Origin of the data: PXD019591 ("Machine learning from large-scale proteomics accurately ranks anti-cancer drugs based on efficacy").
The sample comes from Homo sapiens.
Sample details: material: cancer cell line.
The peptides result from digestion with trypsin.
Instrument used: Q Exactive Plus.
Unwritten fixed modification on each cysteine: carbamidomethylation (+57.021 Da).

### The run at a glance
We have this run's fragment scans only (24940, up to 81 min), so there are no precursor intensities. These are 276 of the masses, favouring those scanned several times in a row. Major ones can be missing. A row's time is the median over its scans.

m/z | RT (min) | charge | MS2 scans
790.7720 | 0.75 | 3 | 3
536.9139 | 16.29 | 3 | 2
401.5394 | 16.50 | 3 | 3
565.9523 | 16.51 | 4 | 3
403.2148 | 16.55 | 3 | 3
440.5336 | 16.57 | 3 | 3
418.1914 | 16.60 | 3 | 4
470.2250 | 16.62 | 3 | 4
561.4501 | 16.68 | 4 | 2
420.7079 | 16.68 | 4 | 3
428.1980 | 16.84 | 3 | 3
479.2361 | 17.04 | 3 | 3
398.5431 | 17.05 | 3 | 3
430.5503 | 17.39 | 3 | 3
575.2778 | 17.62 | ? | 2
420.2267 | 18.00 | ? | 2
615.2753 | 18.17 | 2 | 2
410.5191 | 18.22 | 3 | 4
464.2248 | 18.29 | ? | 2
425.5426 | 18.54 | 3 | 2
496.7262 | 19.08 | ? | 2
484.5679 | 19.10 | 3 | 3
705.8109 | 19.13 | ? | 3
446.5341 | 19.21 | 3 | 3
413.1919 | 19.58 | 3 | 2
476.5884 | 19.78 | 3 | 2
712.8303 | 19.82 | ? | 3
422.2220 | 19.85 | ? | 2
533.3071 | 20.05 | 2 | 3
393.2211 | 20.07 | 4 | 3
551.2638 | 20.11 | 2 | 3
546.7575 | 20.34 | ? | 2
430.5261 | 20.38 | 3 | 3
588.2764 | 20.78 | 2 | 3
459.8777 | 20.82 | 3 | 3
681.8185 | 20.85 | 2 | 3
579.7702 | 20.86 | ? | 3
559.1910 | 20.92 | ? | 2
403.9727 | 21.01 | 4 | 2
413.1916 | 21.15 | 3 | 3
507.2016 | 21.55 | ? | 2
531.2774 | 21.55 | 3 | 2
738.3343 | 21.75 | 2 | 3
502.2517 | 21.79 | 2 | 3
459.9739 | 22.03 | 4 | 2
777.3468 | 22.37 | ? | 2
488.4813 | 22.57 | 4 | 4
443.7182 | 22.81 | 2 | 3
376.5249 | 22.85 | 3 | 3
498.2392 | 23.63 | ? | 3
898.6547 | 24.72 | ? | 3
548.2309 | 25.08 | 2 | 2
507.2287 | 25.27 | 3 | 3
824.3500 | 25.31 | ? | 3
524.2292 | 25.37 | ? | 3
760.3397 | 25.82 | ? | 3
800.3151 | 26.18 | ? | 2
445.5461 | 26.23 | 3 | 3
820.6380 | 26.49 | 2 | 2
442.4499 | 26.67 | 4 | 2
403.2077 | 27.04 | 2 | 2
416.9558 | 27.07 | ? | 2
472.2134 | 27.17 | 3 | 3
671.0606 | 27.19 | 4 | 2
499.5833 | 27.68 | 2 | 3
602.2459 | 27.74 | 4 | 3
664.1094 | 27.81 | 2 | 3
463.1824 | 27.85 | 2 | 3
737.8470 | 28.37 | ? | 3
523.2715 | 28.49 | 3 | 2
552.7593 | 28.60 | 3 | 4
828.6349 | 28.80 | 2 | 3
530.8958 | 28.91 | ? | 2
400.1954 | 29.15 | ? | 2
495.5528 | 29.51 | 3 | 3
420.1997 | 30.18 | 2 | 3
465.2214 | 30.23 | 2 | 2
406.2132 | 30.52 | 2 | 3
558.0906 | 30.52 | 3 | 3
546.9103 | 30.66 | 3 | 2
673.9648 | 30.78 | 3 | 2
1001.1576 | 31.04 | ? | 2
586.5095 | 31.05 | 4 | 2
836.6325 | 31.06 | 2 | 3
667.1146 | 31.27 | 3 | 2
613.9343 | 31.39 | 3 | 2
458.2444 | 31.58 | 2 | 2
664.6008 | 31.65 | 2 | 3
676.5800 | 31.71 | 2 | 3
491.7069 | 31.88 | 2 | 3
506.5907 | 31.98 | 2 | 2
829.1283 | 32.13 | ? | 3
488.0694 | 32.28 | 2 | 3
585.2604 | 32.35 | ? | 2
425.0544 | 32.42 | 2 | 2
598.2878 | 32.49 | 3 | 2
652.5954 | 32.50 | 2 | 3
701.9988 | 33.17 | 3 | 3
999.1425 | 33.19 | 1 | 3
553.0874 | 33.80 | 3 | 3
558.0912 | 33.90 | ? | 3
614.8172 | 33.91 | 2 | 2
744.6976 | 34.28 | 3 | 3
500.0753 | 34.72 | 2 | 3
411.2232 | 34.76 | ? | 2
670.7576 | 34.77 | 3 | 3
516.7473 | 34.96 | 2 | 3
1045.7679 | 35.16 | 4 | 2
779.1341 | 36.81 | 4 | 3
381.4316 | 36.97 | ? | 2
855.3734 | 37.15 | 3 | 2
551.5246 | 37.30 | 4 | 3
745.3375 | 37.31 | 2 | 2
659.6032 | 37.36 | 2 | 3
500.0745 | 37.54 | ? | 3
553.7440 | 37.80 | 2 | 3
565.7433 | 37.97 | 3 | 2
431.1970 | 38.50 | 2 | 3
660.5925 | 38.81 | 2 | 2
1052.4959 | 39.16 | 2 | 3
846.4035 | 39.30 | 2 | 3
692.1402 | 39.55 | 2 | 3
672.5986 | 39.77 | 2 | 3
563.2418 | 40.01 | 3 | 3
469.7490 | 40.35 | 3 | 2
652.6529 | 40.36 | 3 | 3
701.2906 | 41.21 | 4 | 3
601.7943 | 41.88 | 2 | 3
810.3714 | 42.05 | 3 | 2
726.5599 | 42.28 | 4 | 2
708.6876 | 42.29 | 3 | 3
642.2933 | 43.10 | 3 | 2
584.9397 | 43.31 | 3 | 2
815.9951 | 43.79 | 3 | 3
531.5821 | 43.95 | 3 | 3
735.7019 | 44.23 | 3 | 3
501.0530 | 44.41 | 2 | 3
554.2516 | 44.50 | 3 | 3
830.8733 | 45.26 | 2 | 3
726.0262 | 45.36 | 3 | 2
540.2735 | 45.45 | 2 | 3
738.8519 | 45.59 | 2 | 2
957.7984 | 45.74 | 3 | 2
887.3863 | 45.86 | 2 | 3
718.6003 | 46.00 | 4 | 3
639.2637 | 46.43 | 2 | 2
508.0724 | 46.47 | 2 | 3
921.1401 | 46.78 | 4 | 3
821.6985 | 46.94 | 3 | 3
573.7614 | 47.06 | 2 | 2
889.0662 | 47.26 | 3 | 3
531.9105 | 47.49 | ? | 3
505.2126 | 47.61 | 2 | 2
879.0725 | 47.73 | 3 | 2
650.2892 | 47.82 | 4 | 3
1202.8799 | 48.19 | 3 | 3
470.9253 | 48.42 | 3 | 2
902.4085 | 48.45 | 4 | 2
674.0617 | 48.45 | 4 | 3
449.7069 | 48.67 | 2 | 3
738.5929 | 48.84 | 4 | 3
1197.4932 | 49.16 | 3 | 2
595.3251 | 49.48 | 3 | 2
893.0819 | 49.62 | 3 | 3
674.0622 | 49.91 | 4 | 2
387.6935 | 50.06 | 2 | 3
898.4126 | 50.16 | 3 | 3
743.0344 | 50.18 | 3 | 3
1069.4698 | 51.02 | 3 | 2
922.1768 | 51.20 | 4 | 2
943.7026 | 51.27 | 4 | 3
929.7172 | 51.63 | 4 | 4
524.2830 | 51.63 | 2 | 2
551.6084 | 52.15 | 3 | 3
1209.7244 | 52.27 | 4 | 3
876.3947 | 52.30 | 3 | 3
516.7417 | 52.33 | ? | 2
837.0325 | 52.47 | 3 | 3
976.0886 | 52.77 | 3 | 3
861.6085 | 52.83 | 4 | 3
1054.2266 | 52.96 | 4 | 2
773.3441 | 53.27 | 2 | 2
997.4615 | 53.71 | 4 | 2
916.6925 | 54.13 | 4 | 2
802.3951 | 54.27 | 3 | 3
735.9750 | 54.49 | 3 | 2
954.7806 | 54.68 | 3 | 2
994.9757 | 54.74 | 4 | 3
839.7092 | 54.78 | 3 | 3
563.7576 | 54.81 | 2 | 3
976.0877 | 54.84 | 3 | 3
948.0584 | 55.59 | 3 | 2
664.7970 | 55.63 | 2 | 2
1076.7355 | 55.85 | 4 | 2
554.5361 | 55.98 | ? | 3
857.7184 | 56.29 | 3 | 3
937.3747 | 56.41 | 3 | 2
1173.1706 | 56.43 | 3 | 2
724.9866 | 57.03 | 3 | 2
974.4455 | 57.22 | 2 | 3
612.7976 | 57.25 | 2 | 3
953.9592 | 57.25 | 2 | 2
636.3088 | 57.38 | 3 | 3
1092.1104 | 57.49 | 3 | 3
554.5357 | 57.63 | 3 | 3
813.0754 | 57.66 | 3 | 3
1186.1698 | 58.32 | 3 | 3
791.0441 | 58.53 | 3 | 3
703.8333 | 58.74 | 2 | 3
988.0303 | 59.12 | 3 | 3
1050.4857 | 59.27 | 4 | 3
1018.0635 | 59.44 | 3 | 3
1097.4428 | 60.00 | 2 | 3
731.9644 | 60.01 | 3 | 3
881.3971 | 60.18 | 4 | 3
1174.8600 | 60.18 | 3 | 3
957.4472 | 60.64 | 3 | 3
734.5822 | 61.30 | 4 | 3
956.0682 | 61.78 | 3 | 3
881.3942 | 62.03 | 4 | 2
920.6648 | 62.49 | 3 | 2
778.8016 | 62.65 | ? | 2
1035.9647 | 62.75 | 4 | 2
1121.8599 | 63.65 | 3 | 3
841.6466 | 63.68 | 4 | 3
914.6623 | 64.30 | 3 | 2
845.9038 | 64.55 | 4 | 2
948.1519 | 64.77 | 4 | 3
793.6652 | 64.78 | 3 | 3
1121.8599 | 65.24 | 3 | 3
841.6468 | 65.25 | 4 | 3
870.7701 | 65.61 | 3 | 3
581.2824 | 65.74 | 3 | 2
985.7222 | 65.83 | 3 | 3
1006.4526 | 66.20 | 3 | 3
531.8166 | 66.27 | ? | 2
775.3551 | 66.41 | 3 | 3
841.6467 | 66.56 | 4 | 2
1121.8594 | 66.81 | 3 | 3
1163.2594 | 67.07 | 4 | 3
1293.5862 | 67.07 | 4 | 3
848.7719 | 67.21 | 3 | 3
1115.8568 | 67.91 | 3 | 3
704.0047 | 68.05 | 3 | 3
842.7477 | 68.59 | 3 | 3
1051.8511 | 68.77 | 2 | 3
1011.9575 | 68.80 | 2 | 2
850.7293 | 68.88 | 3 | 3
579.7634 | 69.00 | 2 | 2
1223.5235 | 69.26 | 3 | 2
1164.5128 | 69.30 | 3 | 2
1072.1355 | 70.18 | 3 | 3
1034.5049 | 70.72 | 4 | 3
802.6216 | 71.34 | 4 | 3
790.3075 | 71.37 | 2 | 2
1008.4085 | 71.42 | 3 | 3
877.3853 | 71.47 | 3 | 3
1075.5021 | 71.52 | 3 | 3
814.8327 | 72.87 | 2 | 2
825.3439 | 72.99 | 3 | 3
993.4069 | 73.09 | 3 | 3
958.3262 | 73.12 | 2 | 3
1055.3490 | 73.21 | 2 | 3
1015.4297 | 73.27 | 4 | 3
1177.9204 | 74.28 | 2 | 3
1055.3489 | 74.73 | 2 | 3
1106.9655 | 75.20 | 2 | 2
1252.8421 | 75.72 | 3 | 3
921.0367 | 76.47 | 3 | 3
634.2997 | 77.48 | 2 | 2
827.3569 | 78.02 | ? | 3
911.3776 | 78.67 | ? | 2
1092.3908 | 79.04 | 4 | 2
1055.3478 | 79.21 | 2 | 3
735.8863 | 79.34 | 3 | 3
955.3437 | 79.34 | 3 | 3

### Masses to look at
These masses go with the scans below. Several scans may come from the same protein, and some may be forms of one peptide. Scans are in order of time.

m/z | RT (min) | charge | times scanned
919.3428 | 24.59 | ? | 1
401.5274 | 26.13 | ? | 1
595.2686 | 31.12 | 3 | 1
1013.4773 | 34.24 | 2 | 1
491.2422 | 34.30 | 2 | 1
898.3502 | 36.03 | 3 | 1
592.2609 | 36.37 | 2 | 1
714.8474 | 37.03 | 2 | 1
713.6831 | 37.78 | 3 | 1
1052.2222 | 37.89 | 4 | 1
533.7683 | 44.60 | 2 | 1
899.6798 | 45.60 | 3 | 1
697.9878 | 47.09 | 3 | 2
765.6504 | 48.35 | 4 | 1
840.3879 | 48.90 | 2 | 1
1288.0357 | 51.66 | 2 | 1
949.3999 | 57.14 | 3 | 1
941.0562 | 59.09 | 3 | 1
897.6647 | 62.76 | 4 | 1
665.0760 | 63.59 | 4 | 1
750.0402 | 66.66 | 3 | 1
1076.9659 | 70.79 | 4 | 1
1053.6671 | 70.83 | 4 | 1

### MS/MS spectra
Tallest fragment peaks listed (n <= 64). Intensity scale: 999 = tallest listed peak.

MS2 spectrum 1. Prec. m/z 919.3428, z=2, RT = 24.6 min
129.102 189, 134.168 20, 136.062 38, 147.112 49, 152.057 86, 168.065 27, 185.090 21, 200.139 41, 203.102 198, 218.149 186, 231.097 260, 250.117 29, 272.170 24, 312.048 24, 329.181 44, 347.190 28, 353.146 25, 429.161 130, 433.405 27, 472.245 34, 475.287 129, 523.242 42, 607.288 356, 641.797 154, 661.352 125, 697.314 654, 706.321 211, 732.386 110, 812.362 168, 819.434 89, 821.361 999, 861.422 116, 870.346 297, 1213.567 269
Annotated peaks: y1-H2O (129.102), y1 (147.112), y2-H2O (200.139), a2 (203.102), y2 (218.149), b2 (231.097), y3-H2O (329.181), y3 (347.190), b4-H3PO4 (429.161), y4 (475.287), y10-H3PO4(2+) (523.242), y12-H3PO4(2+) (607.288), y6 (661.352), y7 (732.386), y8 (861.422), parent-H3PO4(2+) (870.346), y12-H3PO4 (1213.567)
Suggested sequence: TEES[Phospho]PAS[Phospho]DEAGEKEAK - 98%
Source protein: Non-histone chromosomal protein HMG-14 (HMGN1, P05114)

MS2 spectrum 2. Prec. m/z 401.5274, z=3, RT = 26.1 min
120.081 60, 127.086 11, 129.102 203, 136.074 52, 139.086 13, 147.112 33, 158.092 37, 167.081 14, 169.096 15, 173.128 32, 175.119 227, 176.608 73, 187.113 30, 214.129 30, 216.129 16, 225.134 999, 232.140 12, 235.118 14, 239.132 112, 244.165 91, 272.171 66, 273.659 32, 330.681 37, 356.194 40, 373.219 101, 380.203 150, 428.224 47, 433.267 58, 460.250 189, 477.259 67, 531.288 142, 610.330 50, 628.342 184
Annotated peaks: y1-NH3 (158.092), int. PA (169.096), y1 (175.119), y3(2+) (187.113), b2 (214.129), b5-H3PO4(2+) (239.132), y3-NH3 (356.194), y3 (373.219), b4-H3PO4 (380.203), y4 (460.250), b5-H3PO4 (477.259), y5 (531.288), y6-H2O (610.330), y6 (628.342)
Suggested sequence: RGPS[Phospho]PPASPTR - 99%
Source protein: Serine/threonine-protein kinase N3 (PKN3, Q6P5Z2)

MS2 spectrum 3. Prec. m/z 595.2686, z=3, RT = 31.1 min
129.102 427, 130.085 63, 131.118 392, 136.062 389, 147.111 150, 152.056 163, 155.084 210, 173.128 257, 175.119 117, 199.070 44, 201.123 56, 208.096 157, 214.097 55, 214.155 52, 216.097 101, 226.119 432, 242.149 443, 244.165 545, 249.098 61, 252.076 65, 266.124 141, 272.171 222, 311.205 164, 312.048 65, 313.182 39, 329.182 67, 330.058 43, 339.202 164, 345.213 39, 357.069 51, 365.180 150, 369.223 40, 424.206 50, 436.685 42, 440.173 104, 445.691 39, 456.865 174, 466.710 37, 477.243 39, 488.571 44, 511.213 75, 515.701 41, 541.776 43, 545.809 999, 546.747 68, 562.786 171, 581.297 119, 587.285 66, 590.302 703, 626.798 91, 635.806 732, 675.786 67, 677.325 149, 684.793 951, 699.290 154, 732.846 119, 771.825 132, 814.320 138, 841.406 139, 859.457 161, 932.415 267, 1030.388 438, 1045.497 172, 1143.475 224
Annotated peaks: y1-H2O (129.102), y1-NH3 (130.085), y1 (147.111), a2 (214.155), int. PGA (226.119), b2 (242.149), y2 (244.165), y3-H3PO4 (313.182), b3 (329.182), int. PGAL (339.202), y8-H3PO4(2+) (466.710), y8(2+) (515.701), y11-H3PO4(2+) (587.285), y12-H3PO4(2+) (635.806), y12-H2O(2+) (675.786), y12(2+) (684.793), y5 (699.290), y14(2+) (771.825), y6 (814.320), y8-H3PO4 (932.415), y8 (1030.388), y9-H3PO4 (1045.497), y9 (1143.475)
Suggested sequence: IQSSPGALSEDKCS[Phospho]PK - 99%
Source protein: Kinesin-like protein KIF24 (KIF24, Q5T7B8)

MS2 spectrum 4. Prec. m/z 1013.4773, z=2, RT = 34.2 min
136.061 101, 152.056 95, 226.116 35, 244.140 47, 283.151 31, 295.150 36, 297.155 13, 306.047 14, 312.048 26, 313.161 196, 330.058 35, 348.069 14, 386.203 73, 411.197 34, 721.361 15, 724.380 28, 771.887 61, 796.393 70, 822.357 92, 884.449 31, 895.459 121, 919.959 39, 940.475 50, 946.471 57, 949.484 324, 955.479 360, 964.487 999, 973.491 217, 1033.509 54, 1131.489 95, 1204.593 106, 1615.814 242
Annotated peaks: int. QP (226.116), b2 (244.140), int. PQA (297.155), b3-H3PO4 (313.161), y4 (386.203), int. PGQQ (411.197), b7-H3PO4 (724.380), b15-H3PO4(2+) (771.887), y8 (796.393), b7 (822.357), b17-H3PO4(2+) (884.449), y9 (895.459), b18-H3PO4(2+) (919.959), parent-H3PO4(2+) (964.487), b10-H3PO4 (1033.509), b10 (1131.489), y12 (1204.593), y16 (1615.814)
Suggested sequence: RSS[Phospho]PSARPPDVPGQQPQAA - 90%
Source protein: E3 ubiquitin-protein ligase ZFP91 (ZFP91, Q96JP5)

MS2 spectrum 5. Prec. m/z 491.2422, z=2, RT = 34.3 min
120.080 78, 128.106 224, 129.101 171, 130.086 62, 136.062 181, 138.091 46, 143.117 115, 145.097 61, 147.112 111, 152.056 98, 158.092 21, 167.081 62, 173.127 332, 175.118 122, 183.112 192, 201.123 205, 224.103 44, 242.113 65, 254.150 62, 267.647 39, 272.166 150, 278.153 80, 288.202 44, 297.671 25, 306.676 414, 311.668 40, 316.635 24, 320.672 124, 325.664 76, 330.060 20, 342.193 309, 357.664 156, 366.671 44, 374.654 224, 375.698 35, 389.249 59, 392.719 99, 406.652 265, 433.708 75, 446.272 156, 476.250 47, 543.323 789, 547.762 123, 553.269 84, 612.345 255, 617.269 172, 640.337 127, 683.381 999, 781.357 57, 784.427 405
Annotated peaks: y1-NH3 (158.092), a2 (173.127), y1 (175.118), b2-H2O (183.112), b2 (201.123), b3-H2O (254.150), y2 (288.202), y6-H3PO4(2+) (306.676), y7-H3PO4(2+) (342.193), y3 (389.249), y8-H3PO4(2+) (392.719), y4 (446.272), y5 (543.323), y6-H3PO4 (612.345), y7-H3PO4 (683.381), y7 (781.357), y8-H3PO4 (784.427)
Suggested sequence: VTAS[Phospho]PGTLR - 99%
Source protein: Isoform 2 of Splicing factor, suppressor of white-apricot homolog (SFSWAP, Q12872-2)

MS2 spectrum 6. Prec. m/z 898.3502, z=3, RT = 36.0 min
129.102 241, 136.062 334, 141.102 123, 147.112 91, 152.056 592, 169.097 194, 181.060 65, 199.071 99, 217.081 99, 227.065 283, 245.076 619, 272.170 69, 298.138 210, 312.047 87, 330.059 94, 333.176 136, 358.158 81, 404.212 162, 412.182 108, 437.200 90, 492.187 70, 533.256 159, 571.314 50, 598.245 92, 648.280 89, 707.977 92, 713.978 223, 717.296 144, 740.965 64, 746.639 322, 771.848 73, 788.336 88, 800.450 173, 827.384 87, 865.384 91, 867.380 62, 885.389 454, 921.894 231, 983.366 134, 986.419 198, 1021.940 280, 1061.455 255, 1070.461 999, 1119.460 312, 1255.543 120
Annotated peaks: y1-H2O (129.102), y1 (147.112), a2 (217.081), b2-H2O (227.065), b2 (245.076), int. PAE (298.138), y3 (333.176), b3 (358.158), y4 (404.212), int. PAEN (412.182), b4-H2O (437.200), y9(2+) (492.187), y5 (533.256), int. PAENGE (598.245), y6 (648.280), y7-H3PO4 (717.296), y8-H3PO4 (788.336), y9-H3PO4 (885.389), y9 (983.366), y21-H3PO4(2+) (1119.460)
Suggested sequence: EDLPAENGETKTEES[Phospho]PAS[Phospho]DEAGEK - 65%; alternatively EDLPAENGETKT[Phospho]EESPAS[Phospho]DEAGEK - 10%; alternatively EDLPAENGET[Phospho]KTEESPAS[Phospho]DEAGEK - 10%
Localization is not certain.
Source protein: Non-histone chromosomal protein HMG-14 (HMGN1, P05114)

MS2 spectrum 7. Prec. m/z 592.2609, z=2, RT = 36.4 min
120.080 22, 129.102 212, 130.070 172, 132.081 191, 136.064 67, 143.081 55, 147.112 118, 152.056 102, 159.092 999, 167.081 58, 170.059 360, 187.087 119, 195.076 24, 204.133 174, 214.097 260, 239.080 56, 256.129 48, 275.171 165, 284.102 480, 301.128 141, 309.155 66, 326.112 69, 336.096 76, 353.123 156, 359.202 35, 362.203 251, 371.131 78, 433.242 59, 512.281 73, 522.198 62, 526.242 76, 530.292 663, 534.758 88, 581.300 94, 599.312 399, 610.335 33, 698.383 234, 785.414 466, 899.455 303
Annotated peaks: y1-H2O (129.102), y1 (147.112), imm. W (159.092), y2 (204.133), int. PAS (256.129), y3 (275.171), b2-NH3 (284.102), b2 (301.128), int. S[Phospho]PA (336.096), y4 (362.203), b3-NH3 (371.131), y5 (433.242), y6-H2O (512.281), y6 (530.292), y7-H3PO4 (599.312), y8-H3PO4 (698.383), y9-H3PO4 (785.414), y10-H3PO4 (899.455)
Suggested sequence: WNSVS[Phospho]PASAGK - 99%
Source protein: Protein LYRIC (MTDH, Q86UE4)

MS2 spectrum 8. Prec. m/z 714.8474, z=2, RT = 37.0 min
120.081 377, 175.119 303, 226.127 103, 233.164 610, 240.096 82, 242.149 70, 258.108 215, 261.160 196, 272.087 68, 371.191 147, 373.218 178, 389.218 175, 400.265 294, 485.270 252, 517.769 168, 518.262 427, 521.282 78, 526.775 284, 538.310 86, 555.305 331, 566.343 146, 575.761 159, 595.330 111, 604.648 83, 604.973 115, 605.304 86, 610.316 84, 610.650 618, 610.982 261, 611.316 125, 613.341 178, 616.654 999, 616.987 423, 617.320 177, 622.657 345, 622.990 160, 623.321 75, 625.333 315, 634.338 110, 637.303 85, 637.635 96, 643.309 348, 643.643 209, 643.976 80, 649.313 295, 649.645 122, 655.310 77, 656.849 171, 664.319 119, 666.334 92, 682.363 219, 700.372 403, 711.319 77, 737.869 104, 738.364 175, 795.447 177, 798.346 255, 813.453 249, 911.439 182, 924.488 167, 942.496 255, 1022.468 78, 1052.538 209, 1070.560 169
Annotated peaks: imm. F (120.081), y1 (175.119), a2 (233.164), b2 (261.160), int. IQE (371.191), b3 (389.218), y3 (400.265), b4 (518.262), y10-H2O(2+) (575.761), b5-H2O (613.341), b6-H2O (700.372), y6 (711.319), y7 (798.346), y8-H3PO4 (813.453), y8 (911.439), y9-H3PO4 (942.496), y9-H2O (1022.468), y10-H3PO4 (1070.560)
Suggested sequence: FIQELSGSS[Phospho]PKR - 85%; alternatively FIQELSGS[Phospho]SPKR - 10%
Localization is not certain.
Source protein: Transcription factor AP-4 (TFAP4, Q01664)

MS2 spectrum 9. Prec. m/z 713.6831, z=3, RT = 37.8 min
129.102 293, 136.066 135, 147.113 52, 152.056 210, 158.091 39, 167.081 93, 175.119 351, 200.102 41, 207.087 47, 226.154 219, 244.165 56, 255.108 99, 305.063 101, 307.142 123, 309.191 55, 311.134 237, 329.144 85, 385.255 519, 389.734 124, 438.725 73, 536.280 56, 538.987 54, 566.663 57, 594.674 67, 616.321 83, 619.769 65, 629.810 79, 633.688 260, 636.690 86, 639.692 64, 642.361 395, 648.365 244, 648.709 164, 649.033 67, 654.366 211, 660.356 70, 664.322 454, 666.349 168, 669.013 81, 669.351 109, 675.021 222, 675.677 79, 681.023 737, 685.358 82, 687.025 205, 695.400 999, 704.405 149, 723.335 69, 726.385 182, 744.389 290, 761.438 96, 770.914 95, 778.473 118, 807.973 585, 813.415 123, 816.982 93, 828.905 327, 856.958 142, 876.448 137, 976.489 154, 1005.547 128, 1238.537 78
Annotated peaks: y1-NH3 (158.091), y1 (175.119), int. PK (226.154), b4-H3PO4 (329.144), y3 (385.255), y7-H3PO4(2+) (389.734), y7(2+) (438.725), b14-H3PO4(2+) (660.356), parent-H3PO4(3+) (681.023), y13-H3PO4(2+) (695.400), y13(2+) (744.389), y7-H3PO4 (778.473), y15-H3PO4(2+) (807.973), b16-H3PO4(2+) (828.905), y15(2+) (856.958), y7 (876.448)
Suggested sequence: SGTT[Phospho]PKPVINSTPGRT[Phospho]PLR - 65%; alternatively S[Phospho]GTTPKPVINSTPGRT[Phospho]PLR - 20%; alternatively SGT[Phospho]TPKPVINSTPGRT[Phospho]PLR - 10%
Localization is not certain.
Source protein: Cell division cycle 5-like protein (CDC5L, Q99459)

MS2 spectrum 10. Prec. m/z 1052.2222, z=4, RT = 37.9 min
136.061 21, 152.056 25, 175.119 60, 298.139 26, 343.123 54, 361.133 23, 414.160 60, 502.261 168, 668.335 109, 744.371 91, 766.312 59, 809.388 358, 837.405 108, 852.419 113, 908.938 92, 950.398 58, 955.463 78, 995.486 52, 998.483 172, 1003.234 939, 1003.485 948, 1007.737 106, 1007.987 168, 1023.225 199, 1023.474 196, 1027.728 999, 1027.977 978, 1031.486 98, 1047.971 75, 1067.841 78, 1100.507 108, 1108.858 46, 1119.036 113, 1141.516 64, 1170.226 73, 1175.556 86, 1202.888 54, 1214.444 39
Annotated peaks: y1 (175.119), y4 (502.261), y6-H3PO4 (668.335), b13(2+) (744.371), y6 (766.312), b7 (809.388), y8-H3PO4 (852.419), b16(2+) (908.938), y8 (950.398), b26(3+) (955.463), parent-H3PO4(4+) (1027.728), parent-H3PO4(4+) 13C (1027.977), parent-NH3(4+) (1047.971), b20(2+) (1119.036), y10 (1214.444)
Suggested sequence: SPRPQQDPARPQEPTMPPPETPSEGRQPS[Phospho]PSPS[Phospho]PTER - 80%
Source protein: Protein PML (PML, P29590), if the peptide is right

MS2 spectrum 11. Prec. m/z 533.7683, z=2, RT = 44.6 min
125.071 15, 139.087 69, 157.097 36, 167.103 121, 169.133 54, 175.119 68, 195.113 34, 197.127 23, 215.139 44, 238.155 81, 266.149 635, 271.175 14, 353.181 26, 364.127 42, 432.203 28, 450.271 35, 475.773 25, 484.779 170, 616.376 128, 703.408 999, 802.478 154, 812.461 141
Annotated peaks: int. PV-CO (169.133), y1 (175.119), int. PV (197.127), b3-H3PO4 (266.149), y2-NH3 (271.175), b4-H3PO4 (353.181), b3 (364.127), y8(2+) (450.271), parent-H3PO4(2+) (484.779), y5 (616.376), y6 (703.408), y7 (802.478)
Suggested sequence: S[Phospho]PVSSLQIR - 99%
Source protein: Protein AF-10 (MLLT10, P55197)

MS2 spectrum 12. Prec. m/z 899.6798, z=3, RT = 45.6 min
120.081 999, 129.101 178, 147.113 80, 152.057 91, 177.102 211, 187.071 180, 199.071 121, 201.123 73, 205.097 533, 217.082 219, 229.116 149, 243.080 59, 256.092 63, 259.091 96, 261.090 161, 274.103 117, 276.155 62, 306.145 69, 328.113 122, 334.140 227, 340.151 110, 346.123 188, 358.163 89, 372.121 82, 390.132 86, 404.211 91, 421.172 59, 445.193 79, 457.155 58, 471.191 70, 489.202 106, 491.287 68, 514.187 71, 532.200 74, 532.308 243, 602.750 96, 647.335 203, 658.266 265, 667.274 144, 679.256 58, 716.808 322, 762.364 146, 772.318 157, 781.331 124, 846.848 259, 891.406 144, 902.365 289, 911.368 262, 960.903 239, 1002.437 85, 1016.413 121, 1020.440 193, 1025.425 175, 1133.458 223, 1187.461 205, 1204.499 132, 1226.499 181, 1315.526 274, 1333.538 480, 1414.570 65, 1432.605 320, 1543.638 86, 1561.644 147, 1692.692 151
Annotated peaks: imm. F (120.081), y1-H2O (129.101), y1 (147.113), a2 (177.102), int. GE (187.071), int. ES-H2O (199.071), int. EV-CO (201.123), b2 (205.097), int. ES (217.082), int. EV (229.116), int. EM-H2O (243.080), int. GES-H2O (256.092), int. EE (259.091), int. EM (261.090), int. GES (274.103), y2 (276.155), a3 (306.145), int. ESE-H2O (328.113), b3 (334.140), int. EEV-H2O (340.151), int. ESE (346.123), int. EEV (358.163), int. EME-H2O (372.121), int. EME (390.132), y3 (404.211), b4 (421.172), int. SEEV (445.193), int. EVEM (489.202), b5-H2O (532.200), y4 (532.308), y10-H3PO4(2+) (602.750), y5 (647.335), y11-H3PO4(2+) (667.274), b6 (679.256), y12-H3PO4(2+) (716.808), y6 (762.364), y13-H3PO4(2+) (781.331), y14-H3PO4(2+) (846.848), y7 (891.406), y15-H3PO4(2+) (911.368), y16-H3PO4(2+) (960.903), y8-H2O (1002.437), y8 (1020.440), y17-H3PO4(2+) (1025.425), y19-H3PO4(2+) (1133.458), y10-H3PO4 (1204.499), y21-H3PO4(2+) (1226.499), y11-H3PO4 (1333.538), y12-H3PO4 (1432.605), y13-H3PO4 (1561.644), y14-H3PO4 (1692.692)
Suggested sequence: FGESEEVEMEVES[Phospho]DEEDDKQEK - 99%
Source protein: Splicing factor 3A subunit 1 (SF3A1, Q15459)

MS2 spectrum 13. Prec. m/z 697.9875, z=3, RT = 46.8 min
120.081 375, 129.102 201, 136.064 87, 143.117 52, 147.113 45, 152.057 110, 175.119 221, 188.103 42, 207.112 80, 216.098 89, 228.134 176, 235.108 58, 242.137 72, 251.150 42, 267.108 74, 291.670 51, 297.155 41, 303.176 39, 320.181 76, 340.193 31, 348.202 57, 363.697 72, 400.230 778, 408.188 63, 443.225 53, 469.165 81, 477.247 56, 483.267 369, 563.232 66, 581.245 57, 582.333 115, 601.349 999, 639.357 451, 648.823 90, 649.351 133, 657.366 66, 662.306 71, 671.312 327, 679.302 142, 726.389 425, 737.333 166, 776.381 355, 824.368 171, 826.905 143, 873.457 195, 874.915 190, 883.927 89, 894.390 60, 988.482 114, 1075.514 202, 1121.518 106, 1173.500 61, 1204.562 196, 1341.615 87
Annotated peaks: imm. F (120.081), y1 (175.119), int. NT-CO (188.103), int. FS-CO (207.112), int. NT (216.098), b3 (228.134), int. FS (235.108), y4-H3PO4(2+) (242.137), int. LH (251.150), int. HE (267.108), y5-H3PO4(2+) (291.670), y2 (303.176), y6-H3PO4(2+) (320.181), int. PLH (348.202), y7-H3PO4(2+) (363.697), y3 (400.230), b5 (443.225), int. HESD (469.165), int. PLHE (477.247), y4-H3PO4 (483.267), y4-H2O (563.232), y4 (581.245), y5-H3PO4 (582.333), y6-H3PO4 (639.357), y5-H2O (662.306), y12-H3PO4(2+) (671.312), int. PLHESD (679.302), y7-H3PO4 (726.389), y6 (737.333), y14-H3PO4(2+) (776.381), y7 (824.368), y15-H3PO4(2+) (826.905), y8-H3PO4 (873.457), y16-H3PO4(2+) (883.927), b10-H2O (988.482), y10-H3PO4 (1075.514), b11 (1121.518), y10 (1173.500), y11-H3PO4 (1204.562), y12-H3PO4 (1341.615)
Suggested sequence: GGLNTPLHESDFSGVT[Phospho]PQR - 99%
Source protein: Cell division cycle 5-like protein (CDC5L, Q99459)

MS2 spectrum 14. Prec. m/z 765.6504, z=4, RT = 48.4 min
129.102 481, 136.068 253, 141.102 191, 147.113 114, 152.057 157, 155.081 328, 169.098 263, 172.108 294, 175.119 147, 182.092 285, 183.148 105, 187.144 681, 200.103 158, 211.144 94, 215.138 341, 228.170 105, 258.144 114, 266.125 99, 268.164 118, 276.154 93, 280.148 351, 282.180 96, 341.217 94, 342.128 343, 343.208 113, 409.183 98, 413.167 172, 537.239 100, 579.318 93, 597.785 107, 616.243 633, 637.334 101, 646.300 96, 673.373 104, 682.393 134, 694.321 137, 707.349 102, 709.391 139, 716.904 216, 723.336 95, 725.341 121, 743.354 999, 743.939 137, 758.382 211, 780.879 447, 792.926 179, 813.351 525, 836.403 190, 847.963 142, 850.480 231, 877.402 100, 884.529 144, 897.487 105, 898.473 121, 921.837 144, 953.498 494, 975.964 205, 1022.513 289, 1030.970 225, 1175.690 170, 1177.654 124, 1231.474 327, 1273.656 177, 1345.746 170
Annotated peaks: y1-H2O (129.102), y1 (147.113), a2 (172.108), b2-H2O (182.092), b2 (200.103), y2-H2O (258.144), int. PAV (268.164), y2 (276.154), y6 (646.300), y14-H3PO4(2+) (709.391), y7-H2O (725.341), y7 (743.354), y14(2+) (758.382), b17-H2O(2+) (847.963), b18-H2O(2+) (897.487), y9 (953.498), y10-H3PO4 (1022.513)
Suggested sequence: QAPAPTVIRDPPSITPAVKS[Phospho]PLPGPSEEK - 85%
Source protein: Chromatin assembly factor 1 subunit B (CHAF1B, Q13112)

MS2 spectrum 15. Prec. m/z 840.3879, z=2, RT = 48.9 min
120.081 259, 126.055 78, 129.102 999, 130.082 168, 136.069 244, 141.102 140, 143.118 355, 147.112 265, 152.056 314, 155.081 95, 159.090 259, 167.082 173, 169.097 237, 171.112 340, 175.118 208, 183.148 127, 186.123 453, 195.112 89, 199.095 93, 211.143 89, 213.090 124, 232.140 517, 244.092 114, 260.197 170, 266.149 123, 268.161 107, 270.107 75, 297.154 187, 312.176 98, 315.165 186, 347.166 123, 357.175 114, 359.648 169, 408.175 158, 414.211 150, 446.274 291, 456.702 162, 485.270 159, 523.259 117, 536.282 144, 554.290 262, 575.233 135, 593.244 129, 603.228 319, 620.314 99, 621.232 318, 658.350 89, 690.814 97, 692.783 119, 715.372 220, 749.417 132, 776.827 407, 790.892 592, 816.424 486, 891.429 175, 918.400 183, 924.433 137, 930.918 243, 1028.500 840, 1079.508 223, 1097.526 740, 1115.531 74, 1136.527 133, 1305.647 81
Annotated peaks: y1-H2O (129.102), a2 (143.118), y1 (147.112), imm. W (159.090), b2 (171.112), y2 (260.197), int. GPD (270.107), int. EGK-H2O (297.154), int. EGK (315.165), b4 (357.175), y3 (446.274), b5 (485.270), b6-H3PO4 (554.290), y5 (658.350), y12(2+) (690.814), y6 (715.372), y7 (816.424), b10-H3PO4 (924.433), y9 (1028.500), y10-H3PO4 (1097.526), b12-H3PO4 (1136.527)
Suggested sequence: GLEGKS[Phospho]PDTGPDWLK - 99%
Source protein: Histone-lysine N-methyltransferase 2D (KMT2D, O14686)

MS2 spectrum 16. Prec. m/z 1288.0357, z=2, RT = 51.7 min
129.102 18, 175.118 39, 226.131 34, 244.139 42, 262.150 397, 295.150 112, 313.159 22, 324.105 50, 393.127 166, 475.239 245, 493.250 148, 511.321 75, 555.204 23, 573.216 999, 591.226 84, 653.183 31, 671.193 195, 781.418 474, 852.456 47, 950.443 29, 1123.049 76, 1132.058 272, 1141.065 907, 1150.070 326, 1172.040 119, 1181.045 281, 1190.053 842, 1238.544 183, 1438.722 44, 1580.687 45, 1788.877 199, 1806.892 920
Annotated peaks: y1 (175.118), b2-H3PO4 (226.131), y2-H2O (244.139), y2 (262.150), b2 (324.105), b3-H3PO4 (393.127), b5-H3PO4 (671.193), y7 (781.418), y8 (852.456), y15 (1438.722), y19-H2O (1788.877), y19 (1806.892)
Suggested sequence: S[Phospho]RS[Phospho]PT[Phospho]PPSSAGLGSNSAPPIPDSR - 65%; alternatively S[Phospho]RS[Phospho]PTPPSS[Phospho]AGLGSNSAPPIPDSR - 10%; alternatively S[Phospho]RS[Phospho]PTPPS[Phospho]SAGLGSNSAPPIPDSR - 5%
Localization is not certain.
Source protein: Calcium homeostasis endoplasmic reticulum protein (CHERP, Q8IWX8), if the peptide is right

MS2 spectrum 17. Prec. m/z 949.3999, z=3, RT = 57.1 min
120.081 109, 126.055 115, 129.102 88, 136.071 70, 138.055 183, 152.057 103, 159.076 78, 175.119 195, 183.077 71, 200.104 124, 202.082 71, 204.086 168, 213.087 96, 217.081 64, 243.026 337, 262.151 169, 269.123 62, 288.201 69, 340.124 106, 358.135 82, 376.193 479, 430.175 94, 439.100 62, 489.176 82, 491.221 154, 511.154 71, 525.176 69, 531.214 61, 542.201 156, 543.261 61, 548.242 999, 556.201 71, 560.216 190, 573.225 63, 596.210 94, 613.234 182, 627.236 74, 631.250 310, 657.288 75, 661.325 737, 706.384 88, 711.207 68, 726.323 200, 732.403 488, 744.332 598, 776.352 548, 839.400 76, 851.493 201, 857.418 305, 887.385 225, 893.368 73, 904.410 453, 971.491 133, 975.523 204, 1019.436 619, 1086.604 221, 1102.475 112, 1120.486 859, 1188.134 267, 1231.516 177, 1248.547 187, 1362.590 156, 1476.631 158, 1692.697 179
Annotated peaks: y1 (175.119), int. AQ (200.104), b2 (202.082), int. SE (217.081), y2 (262.151), b4-H3PO4 (358.135), y3 (376.193), b5-H3PO4 (489.176), y4 (491.221), y5-NH3 (531.214), y5 (548.242), b6-H3PO4 (560.216), b7-H3PO4 (631.250), y6 (661.325), b8-H3PO4 (744.332), y7 (776.352), b9-H3PO4 (857.418), y8-NH3 (887.385), y8 (904.410), y9 (1019.436), y10-H2O (1102.475), y10 (1120.486), y11-NH3 (1231.516), y11 (1248.547), y12 (1362.590), y13 (1476.631), y15 (1692.697)
Suggested sequence: SNSS[Phospho]MAALIAQSENNQTDQDLGDNSR - 55%; alternatively SNS[Phospho]SMAALIAQSENNQTDQDLGDNSR - 45%
Localization is not certain.
Source protein: Protein AF-10 (MLLT10, P55197)

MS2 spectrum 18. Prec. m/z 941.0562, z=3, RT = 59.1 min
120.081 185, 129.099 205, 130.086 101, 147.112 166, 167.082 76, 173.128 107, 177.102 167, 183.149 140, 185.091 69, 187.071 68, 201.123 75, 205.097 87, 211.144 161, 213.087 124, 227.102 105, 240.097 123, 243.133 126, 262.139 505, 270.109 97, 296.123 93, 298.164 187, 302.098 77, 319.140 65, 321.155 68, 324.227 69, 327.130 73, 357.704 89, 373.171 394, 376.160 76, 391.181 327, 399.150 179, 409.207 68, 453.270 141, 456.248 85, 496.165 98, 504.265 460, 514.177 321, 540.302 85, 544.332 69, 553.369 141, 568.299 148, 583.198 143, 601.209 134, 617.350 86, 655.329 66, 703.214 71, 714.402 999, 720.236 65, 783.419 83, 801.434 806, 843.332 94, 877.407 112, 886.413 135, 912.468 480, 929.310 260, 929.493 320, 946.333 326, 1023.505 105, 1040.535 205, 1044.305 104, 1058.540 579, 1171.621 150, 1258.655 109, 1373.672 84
Annotated peaks: no ion series assigned
Suggested sequence: unassigned

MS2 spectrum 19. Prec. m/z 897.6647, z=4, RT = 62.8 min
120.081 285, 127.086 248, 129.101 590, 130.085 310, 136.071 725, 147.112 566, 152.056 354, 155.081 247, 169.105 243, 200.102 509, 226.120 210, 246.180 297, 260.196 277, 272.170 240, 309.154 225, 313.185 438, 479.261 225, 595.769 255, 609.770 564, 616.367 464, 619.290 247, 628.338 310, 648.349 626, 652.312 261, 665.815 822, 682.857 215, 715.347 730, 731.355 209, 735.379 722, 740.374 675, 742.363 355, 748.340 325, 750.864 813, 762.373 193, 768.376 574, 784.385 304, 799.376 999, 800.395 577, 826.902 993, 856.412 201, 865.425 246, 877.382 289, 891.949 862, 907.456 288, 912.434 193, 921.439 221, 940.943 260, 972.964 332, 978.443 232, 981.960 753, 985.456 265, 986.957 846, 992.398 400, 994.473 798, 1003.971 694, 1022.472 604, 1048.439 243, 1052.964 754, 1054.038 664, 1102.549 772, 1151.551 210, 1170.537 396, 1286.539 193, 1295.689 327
Annotated peaks: imm. F (120.081), y1-H2O (129.101), y1-NH3 (130.085), y1 (147.112), y2 (260.196), int. PPN (309.154), int. PPNLG (479.261), y6 (616.367), b6 (628.338), y13(2+) (648.349), y14-H3PO4(2+) (682.857), y15-H3PO4(2+) (740.374), b8-H3PO4 (784.385), y18-H3PO4(2+) (891.949), b18-H3PO4(2+) (907.456), y17(2+) (912.434), y18(2+) (940.943), b10-H2O (1048.439), y21-H3PO4(2+) (1054.038), y22-H3PO4(2+) (1102.549), y22(2+) (1151.551), b12 (1286.539), y13 (1295.689)
Suggested sequence: KEELGASS[Phospho]PSYGPPNLGFVDS[Phospho]PSSGTHLGGLELK - 60%; alternatively KEELGAS[Phospho]SPSYGPPNLGFVDS[Phospho]PSSGTHLGGLELK - 25%
Localization is not certain.
Source protein: Histone-lysine N-methyltransferase 2D (KMT2D, O14686)

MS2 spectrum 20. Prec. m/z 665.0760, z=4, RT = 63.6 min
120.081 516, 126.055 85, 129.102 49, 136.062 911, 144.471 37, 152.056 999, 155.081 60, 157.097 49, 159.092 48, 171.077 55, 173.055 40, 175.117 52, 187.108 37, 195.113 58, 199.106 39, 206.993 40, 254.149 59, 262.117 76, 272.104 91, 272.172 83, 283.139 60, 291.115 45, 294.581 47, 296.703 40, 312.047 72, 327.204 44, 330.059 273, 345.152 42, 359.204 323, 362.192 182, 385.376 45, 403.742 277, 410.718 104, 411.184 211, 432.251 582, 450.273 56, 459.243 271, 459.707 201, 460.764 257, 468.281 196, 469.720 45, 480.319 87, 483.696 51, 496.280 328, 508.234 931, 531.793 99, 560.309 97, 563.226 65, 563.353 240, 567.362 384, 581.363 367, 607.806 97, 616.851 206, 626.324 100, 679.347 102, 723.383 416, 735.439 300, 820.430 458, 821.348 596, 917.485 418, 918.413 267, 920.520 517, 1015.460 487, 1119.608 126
Annotated peaks: imm. F (120.081), int. GV-CO (129.102), int. PG (155.081), int. GV (157.097), y1 (175.117), int. PP (195.113), b2 (199.106), int. PGV (254.149), int. GFG (262.117), int. PGAG (283.139), y3 (359.204), y7-H3PO4(2+) (362.192), y8-H3PO4(2+) (410.718), y7(2+) (411.184), b5-H2O (450.273), y9-H3PO4(2+) (459.243), y8(2+) (459.707), b5 (468.281), int. PGVLL (480.319), y9(2+) (508.234), b6-H2O (563.353), b6 (581.363), y6-H3PO4 (626.324), y7-H3PO4 (723.383), b8 (735.439), y8-H3PO4 (820.430), y7 (821.348), y9-H3PO4 (917.485), y8 (918.413), b11 (920.520), y9 (1015.460), b14 (1119.608)
Suggested sequence: TPGVLLPGAGGAAGFGMTSPPPPTS[Phospho]PSR - 70%; alternatively TPGVLLPGAGGAAGFGMTSPPPPT[Phospho]SPSR - 20%
Localization is not certain.
Source protein: E1A-binding protein p400 (EP400, Q96L91) (or a close relative)

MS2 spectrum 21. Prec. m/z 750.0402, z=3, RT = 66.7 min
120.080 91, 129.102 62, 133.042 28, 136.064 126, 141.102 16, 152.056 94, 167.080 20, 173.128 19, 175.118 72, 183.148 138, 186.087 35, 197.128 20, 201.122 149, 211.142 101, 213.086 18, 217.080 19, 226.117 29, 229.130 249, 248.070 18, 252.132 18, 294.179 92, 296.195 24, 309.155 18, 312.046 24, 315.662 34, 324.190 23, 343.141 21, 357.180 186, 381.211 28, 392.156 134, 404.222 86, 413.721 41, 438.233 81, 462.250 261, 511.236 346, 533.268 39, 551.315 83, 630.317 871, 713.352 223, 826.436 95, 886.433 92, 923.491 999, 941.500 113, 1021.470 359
Annotated peaks: imm. C(cam) (133.042), y1 (175.118), int. IP-CO (183.148), int. AN (186.087), a2 (201.122), int. IP (211.142), int. CS (248.070), y5(2+) (315.662), b3-H2O (324.190), y6-H3PO4(2+) (357.180), b4-H2O (381.211), int. PLT[Phospho] (392.156), y3 (404.222), y7-H3PO4(2+) (413.721), b5-H2O (438.233), y8-H3PO4(2+) (462.250), y8(2+) (511.236), y4 (533.268), b6-H2O (551.315), y5 (630.317), y6-H3PO4 (713.352), y7-H3PO4 (826.436), y8-H3PO4 (923.491), y8 (1021.470)
Suggested sequence: EVIGGLCSLANIPLT[Phospho]PETQR - 90%
Source protein: Transcription factor AP-4 (TFAP4, Q01664)

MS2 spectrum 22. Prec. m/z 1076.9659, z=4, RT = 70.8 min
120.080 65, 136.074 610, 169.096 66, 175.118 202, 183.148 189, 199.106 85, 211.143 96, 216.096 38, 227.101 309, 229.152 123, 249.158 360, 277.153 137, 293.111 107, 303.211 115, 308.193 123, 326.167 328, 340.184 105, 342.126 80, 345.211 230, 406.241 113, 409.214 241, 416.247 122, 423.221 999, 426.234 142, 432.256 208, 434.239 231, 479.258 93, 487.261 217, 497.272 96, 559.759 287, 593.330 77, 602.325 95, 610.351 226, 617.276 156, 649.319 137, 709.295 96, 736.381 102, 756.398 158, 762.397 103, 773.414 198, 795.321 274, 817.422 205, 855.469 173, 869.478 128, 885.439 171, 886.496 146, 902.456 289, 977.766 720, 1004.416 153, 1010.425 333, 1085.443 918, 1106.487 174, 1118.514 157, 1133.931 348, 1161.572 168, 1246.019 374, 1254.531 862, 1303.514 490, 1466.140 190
Annotated peaks: imm. Y (136.074), y1 (175.118), a2 (249.158), b2 (277.153), y2 (303.211), int. PPL (308.193), int. PLD (326.167), int. PEL (340.184), int. DPE (342.126), y7(2+) (409.214), int. PPLD (423.221), int. PLNT (426.234), y3 (432.256), int. PLNTA (497.272), y10(2+) (559.759), int. PLNTAL (610.351), y11(2+) (617.276), int. PPLDPE (649.319), y13-H3PO4(2+) (709.295), b7 (773.414), y15-H3PO4(2+) (795.321), y7 (817.422), b8-NH3 (869.478), b8 (886.496), y10 (1118.514), b10-NH3 (1161.572)
Suggested sequence: YLPLNTALYEPPLDPELPALDS[Phospho]DGDS[Phospho]DDGEDGRGDEKR - 70%; alternatively YLPLNTALY[Phospho]EPPLDPELPALDSDGDS[Phospho]DDGEDGRGDEKR - 15%
Localization is not certain.
Source protein: PHD finger protein 10 (PHF10, Q8WUB8)

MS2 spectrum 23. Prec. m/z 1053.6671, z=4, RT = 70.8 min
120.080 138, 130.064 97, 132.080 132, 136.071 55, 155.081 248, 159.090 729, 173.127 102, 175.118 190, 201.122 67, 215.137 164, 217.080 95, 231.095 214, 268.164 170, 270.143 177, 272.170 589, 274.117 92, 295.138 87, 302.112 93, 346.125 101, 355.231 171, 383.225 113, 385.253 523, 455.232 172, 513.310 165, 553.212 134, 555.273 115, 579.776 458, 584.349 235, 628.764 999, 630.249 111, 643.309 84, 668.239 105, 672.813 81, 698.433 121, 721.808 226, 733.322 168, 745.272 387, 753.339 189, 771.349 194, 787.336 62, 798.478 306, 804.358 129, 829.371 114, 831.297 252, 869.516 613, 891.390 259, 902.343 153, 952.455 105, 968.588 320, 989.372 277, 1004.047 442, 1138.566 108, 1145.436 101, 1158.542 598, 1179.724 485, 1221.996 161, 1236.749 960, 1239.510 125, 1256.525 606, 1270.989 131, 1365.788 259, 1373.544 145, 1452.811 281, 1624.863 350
Annotated peaks: imm. F (120.080), int. PG (155.081), imm. W (159.090), int. SI-CO (173.127), y1 (175.118), int. SI (201.122), b2 (217.080), int. PGL (268.164), y2 (272.170), y4-H3PO4 (455.232), y4 (553.212), y11-H3PO4(2+) (579.776), y11(2+) (628.764), b5 (630.249), y5 (668.239), y12-H3PO4(2+) (672.813), y12(2+) (721.808), y6-H3PO4 (733.322), b6 (745.272), y7-H3PO4 (804.358), y6 (831.297), y8-H3PO4 (891.390), y7 (902.343), y8 (989.372), b10 (1145.436), y11-H3PO4 (1158.542), y11-NH3 (1239.510), y11 (1256.525), b12 (1373.544)
Suggested sequence: DTFEHDPSESIDEFNKSS[Phospho]ATS[Phospho]GDIWPGLSAYDNS[Phospho]PR - 15%; alternatively DTFEHDPSESIDEFNKS[Phospho]SATS[Phospho]GDIWPGLSAYDNS[Phospho]PR - 15%; alternatively DTFEHDPSESIDEFNKS[Phospho]S[Phospho]ATSGDIWPGLSAYDNS[Phospho]PR - 15%; alternatively DTFEHDPSESIDEFNKS[Phospho]SAT[Phospho]SGDIWPGLSAYDNS[Phospho]PR - 10%
Localization is not certain.
Source protein: Bcl-2-associated transcription factor 1 (BCLAF1, Q9NYF8), if the peptide is right

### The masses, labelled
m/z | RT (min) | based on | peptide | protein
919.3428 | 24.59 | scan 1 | TEES[Phospho]PAS[Phospho]DEAGEKEAK | HMGN1
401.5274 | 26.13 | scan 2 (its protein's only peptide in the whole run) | RGPS[Phospho]PPASPTR | PKN3 (rests on one peptide)
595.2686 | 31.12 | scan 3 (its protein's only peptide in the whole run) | IQSSPGALSEDKCS[Phospho]PK | KIF24 (rests on one peptide)
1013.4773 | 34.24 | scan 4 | RSS[Phospho]PSARPPDVPGQQPQAA | ZFP91
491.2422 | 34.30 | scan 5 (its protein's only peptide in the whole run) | VTAS[Phospho]PGTLR | SFSWAP (rests on one peptide)
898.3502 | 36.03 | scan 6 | EDLPAENGETKTEES[Phospho]PAS[Phospho]DEAGEK (site uncertain) | HMGN1
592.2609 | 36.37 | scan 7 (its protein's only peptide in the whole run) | WNSVS[Phospho]PASAGK | MTDH (rests on one peptide)
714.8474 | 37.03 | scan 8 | FIQELSGSS[Phospho]PKR (site uncertain) | TFAP4
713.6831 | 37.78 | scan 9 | SGTT[Phospho]PKPVINSTPGRT[Phospho]PLR (site uncertain) | CDC5L
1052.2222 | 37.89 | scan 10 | SPRPQQDPARPQEPTMPPPETPSEGRQPS[Phospho]PSPS[Phospho]PTER (uncertain) | PML, if the peptide is right
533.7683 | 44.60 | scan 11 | S[Phospho]PVSSLQIR | MLLT10
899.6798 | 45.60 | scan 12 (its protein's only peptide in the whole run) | FGESEEVEMEVES[Phospho]DEEDDKQEK | SF3A1 (rests on one peptide)
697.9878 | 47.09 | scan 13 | GGLNTPLHESDFSGVT[Phospho]PQR | CDC5L
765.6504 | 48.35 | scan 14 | QAPAPTVIRDPPSITPAVKS[Phospho]PLPGPSEEK | CHAF1B
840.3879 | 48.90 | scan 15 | GLEGKS[Phospho]PDTGPDWLK | KMT2D
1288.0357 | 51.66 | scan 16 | S[Phospho]RS[Phospho]PT[Phospho]PPSSAGLGSNSAPPIPDSR (uncertain) | CHERP, if the peptide is right
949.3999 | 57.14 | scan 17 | SNSS[Phospho]MAALIAQSENNQTDQDLGDNSR (site uncertain) | MLLT10
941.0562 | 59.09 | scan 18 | unknown | -
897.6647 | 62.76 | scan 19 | KEELGASS[Phospho]PSYGPPNLGFVDS[Phospho]PSSGTHLGGLELK (site uncertain) | KMT2D
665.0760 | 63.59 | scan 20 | TPGVLLPGAGGAAGFGMTSPPPPTS[Phospho]PSR (site uncertain) | EP400 (or a close relative)
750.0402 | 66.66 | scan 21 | EVIGGLCSLANIPLT[Phospho]PETQR | TFAP4
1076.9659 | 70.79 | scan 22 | YLPLNTALYEPPLDPELPALDS[Phospho]DGDS[Phospho]DDGEDGRGDEKR (site uncertain) | PHF10
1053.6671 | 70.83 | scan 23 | DTFEHDPSESIDEFNKSS[Phospho]ATS[Phospho]GDIWPGLSAYDNS[Phospho]PR (only a guess) | BCLAF1, if the peptide is right

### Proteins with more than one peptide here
- Scans 1 and 6: 2 peptides of Non-histone chromosomal protein HMG-14 (HMGN1, P05114). These scans cover residues 72-98 of its 100 residues.
- Scans 8 and 21: 2 peptides of Transcription factor AP-4 (TFAP4, Q01664). These scans cover residues 23-42 and 116-127 of its 338 residues.
- Scans 9 and 13: 2 peptides of Cell division cycle 5-like protein (CDC5L, Q99459). These scans cover residues 381-399 and 427-445 of its 802 residues.
- Scans 11 and 17: 2 peptides of Protein AF-10 (MLLT10, P55197). These scans cover residues 647-672 and 689-697 of its 1068 residues.
- Scans 15 and 19: 2 peptides of Histone-lysine N-methyltransferase 2D (KMT2D, O14686). These scans cover residues 2289-2322 and 4844-4858 of its 5537 residues.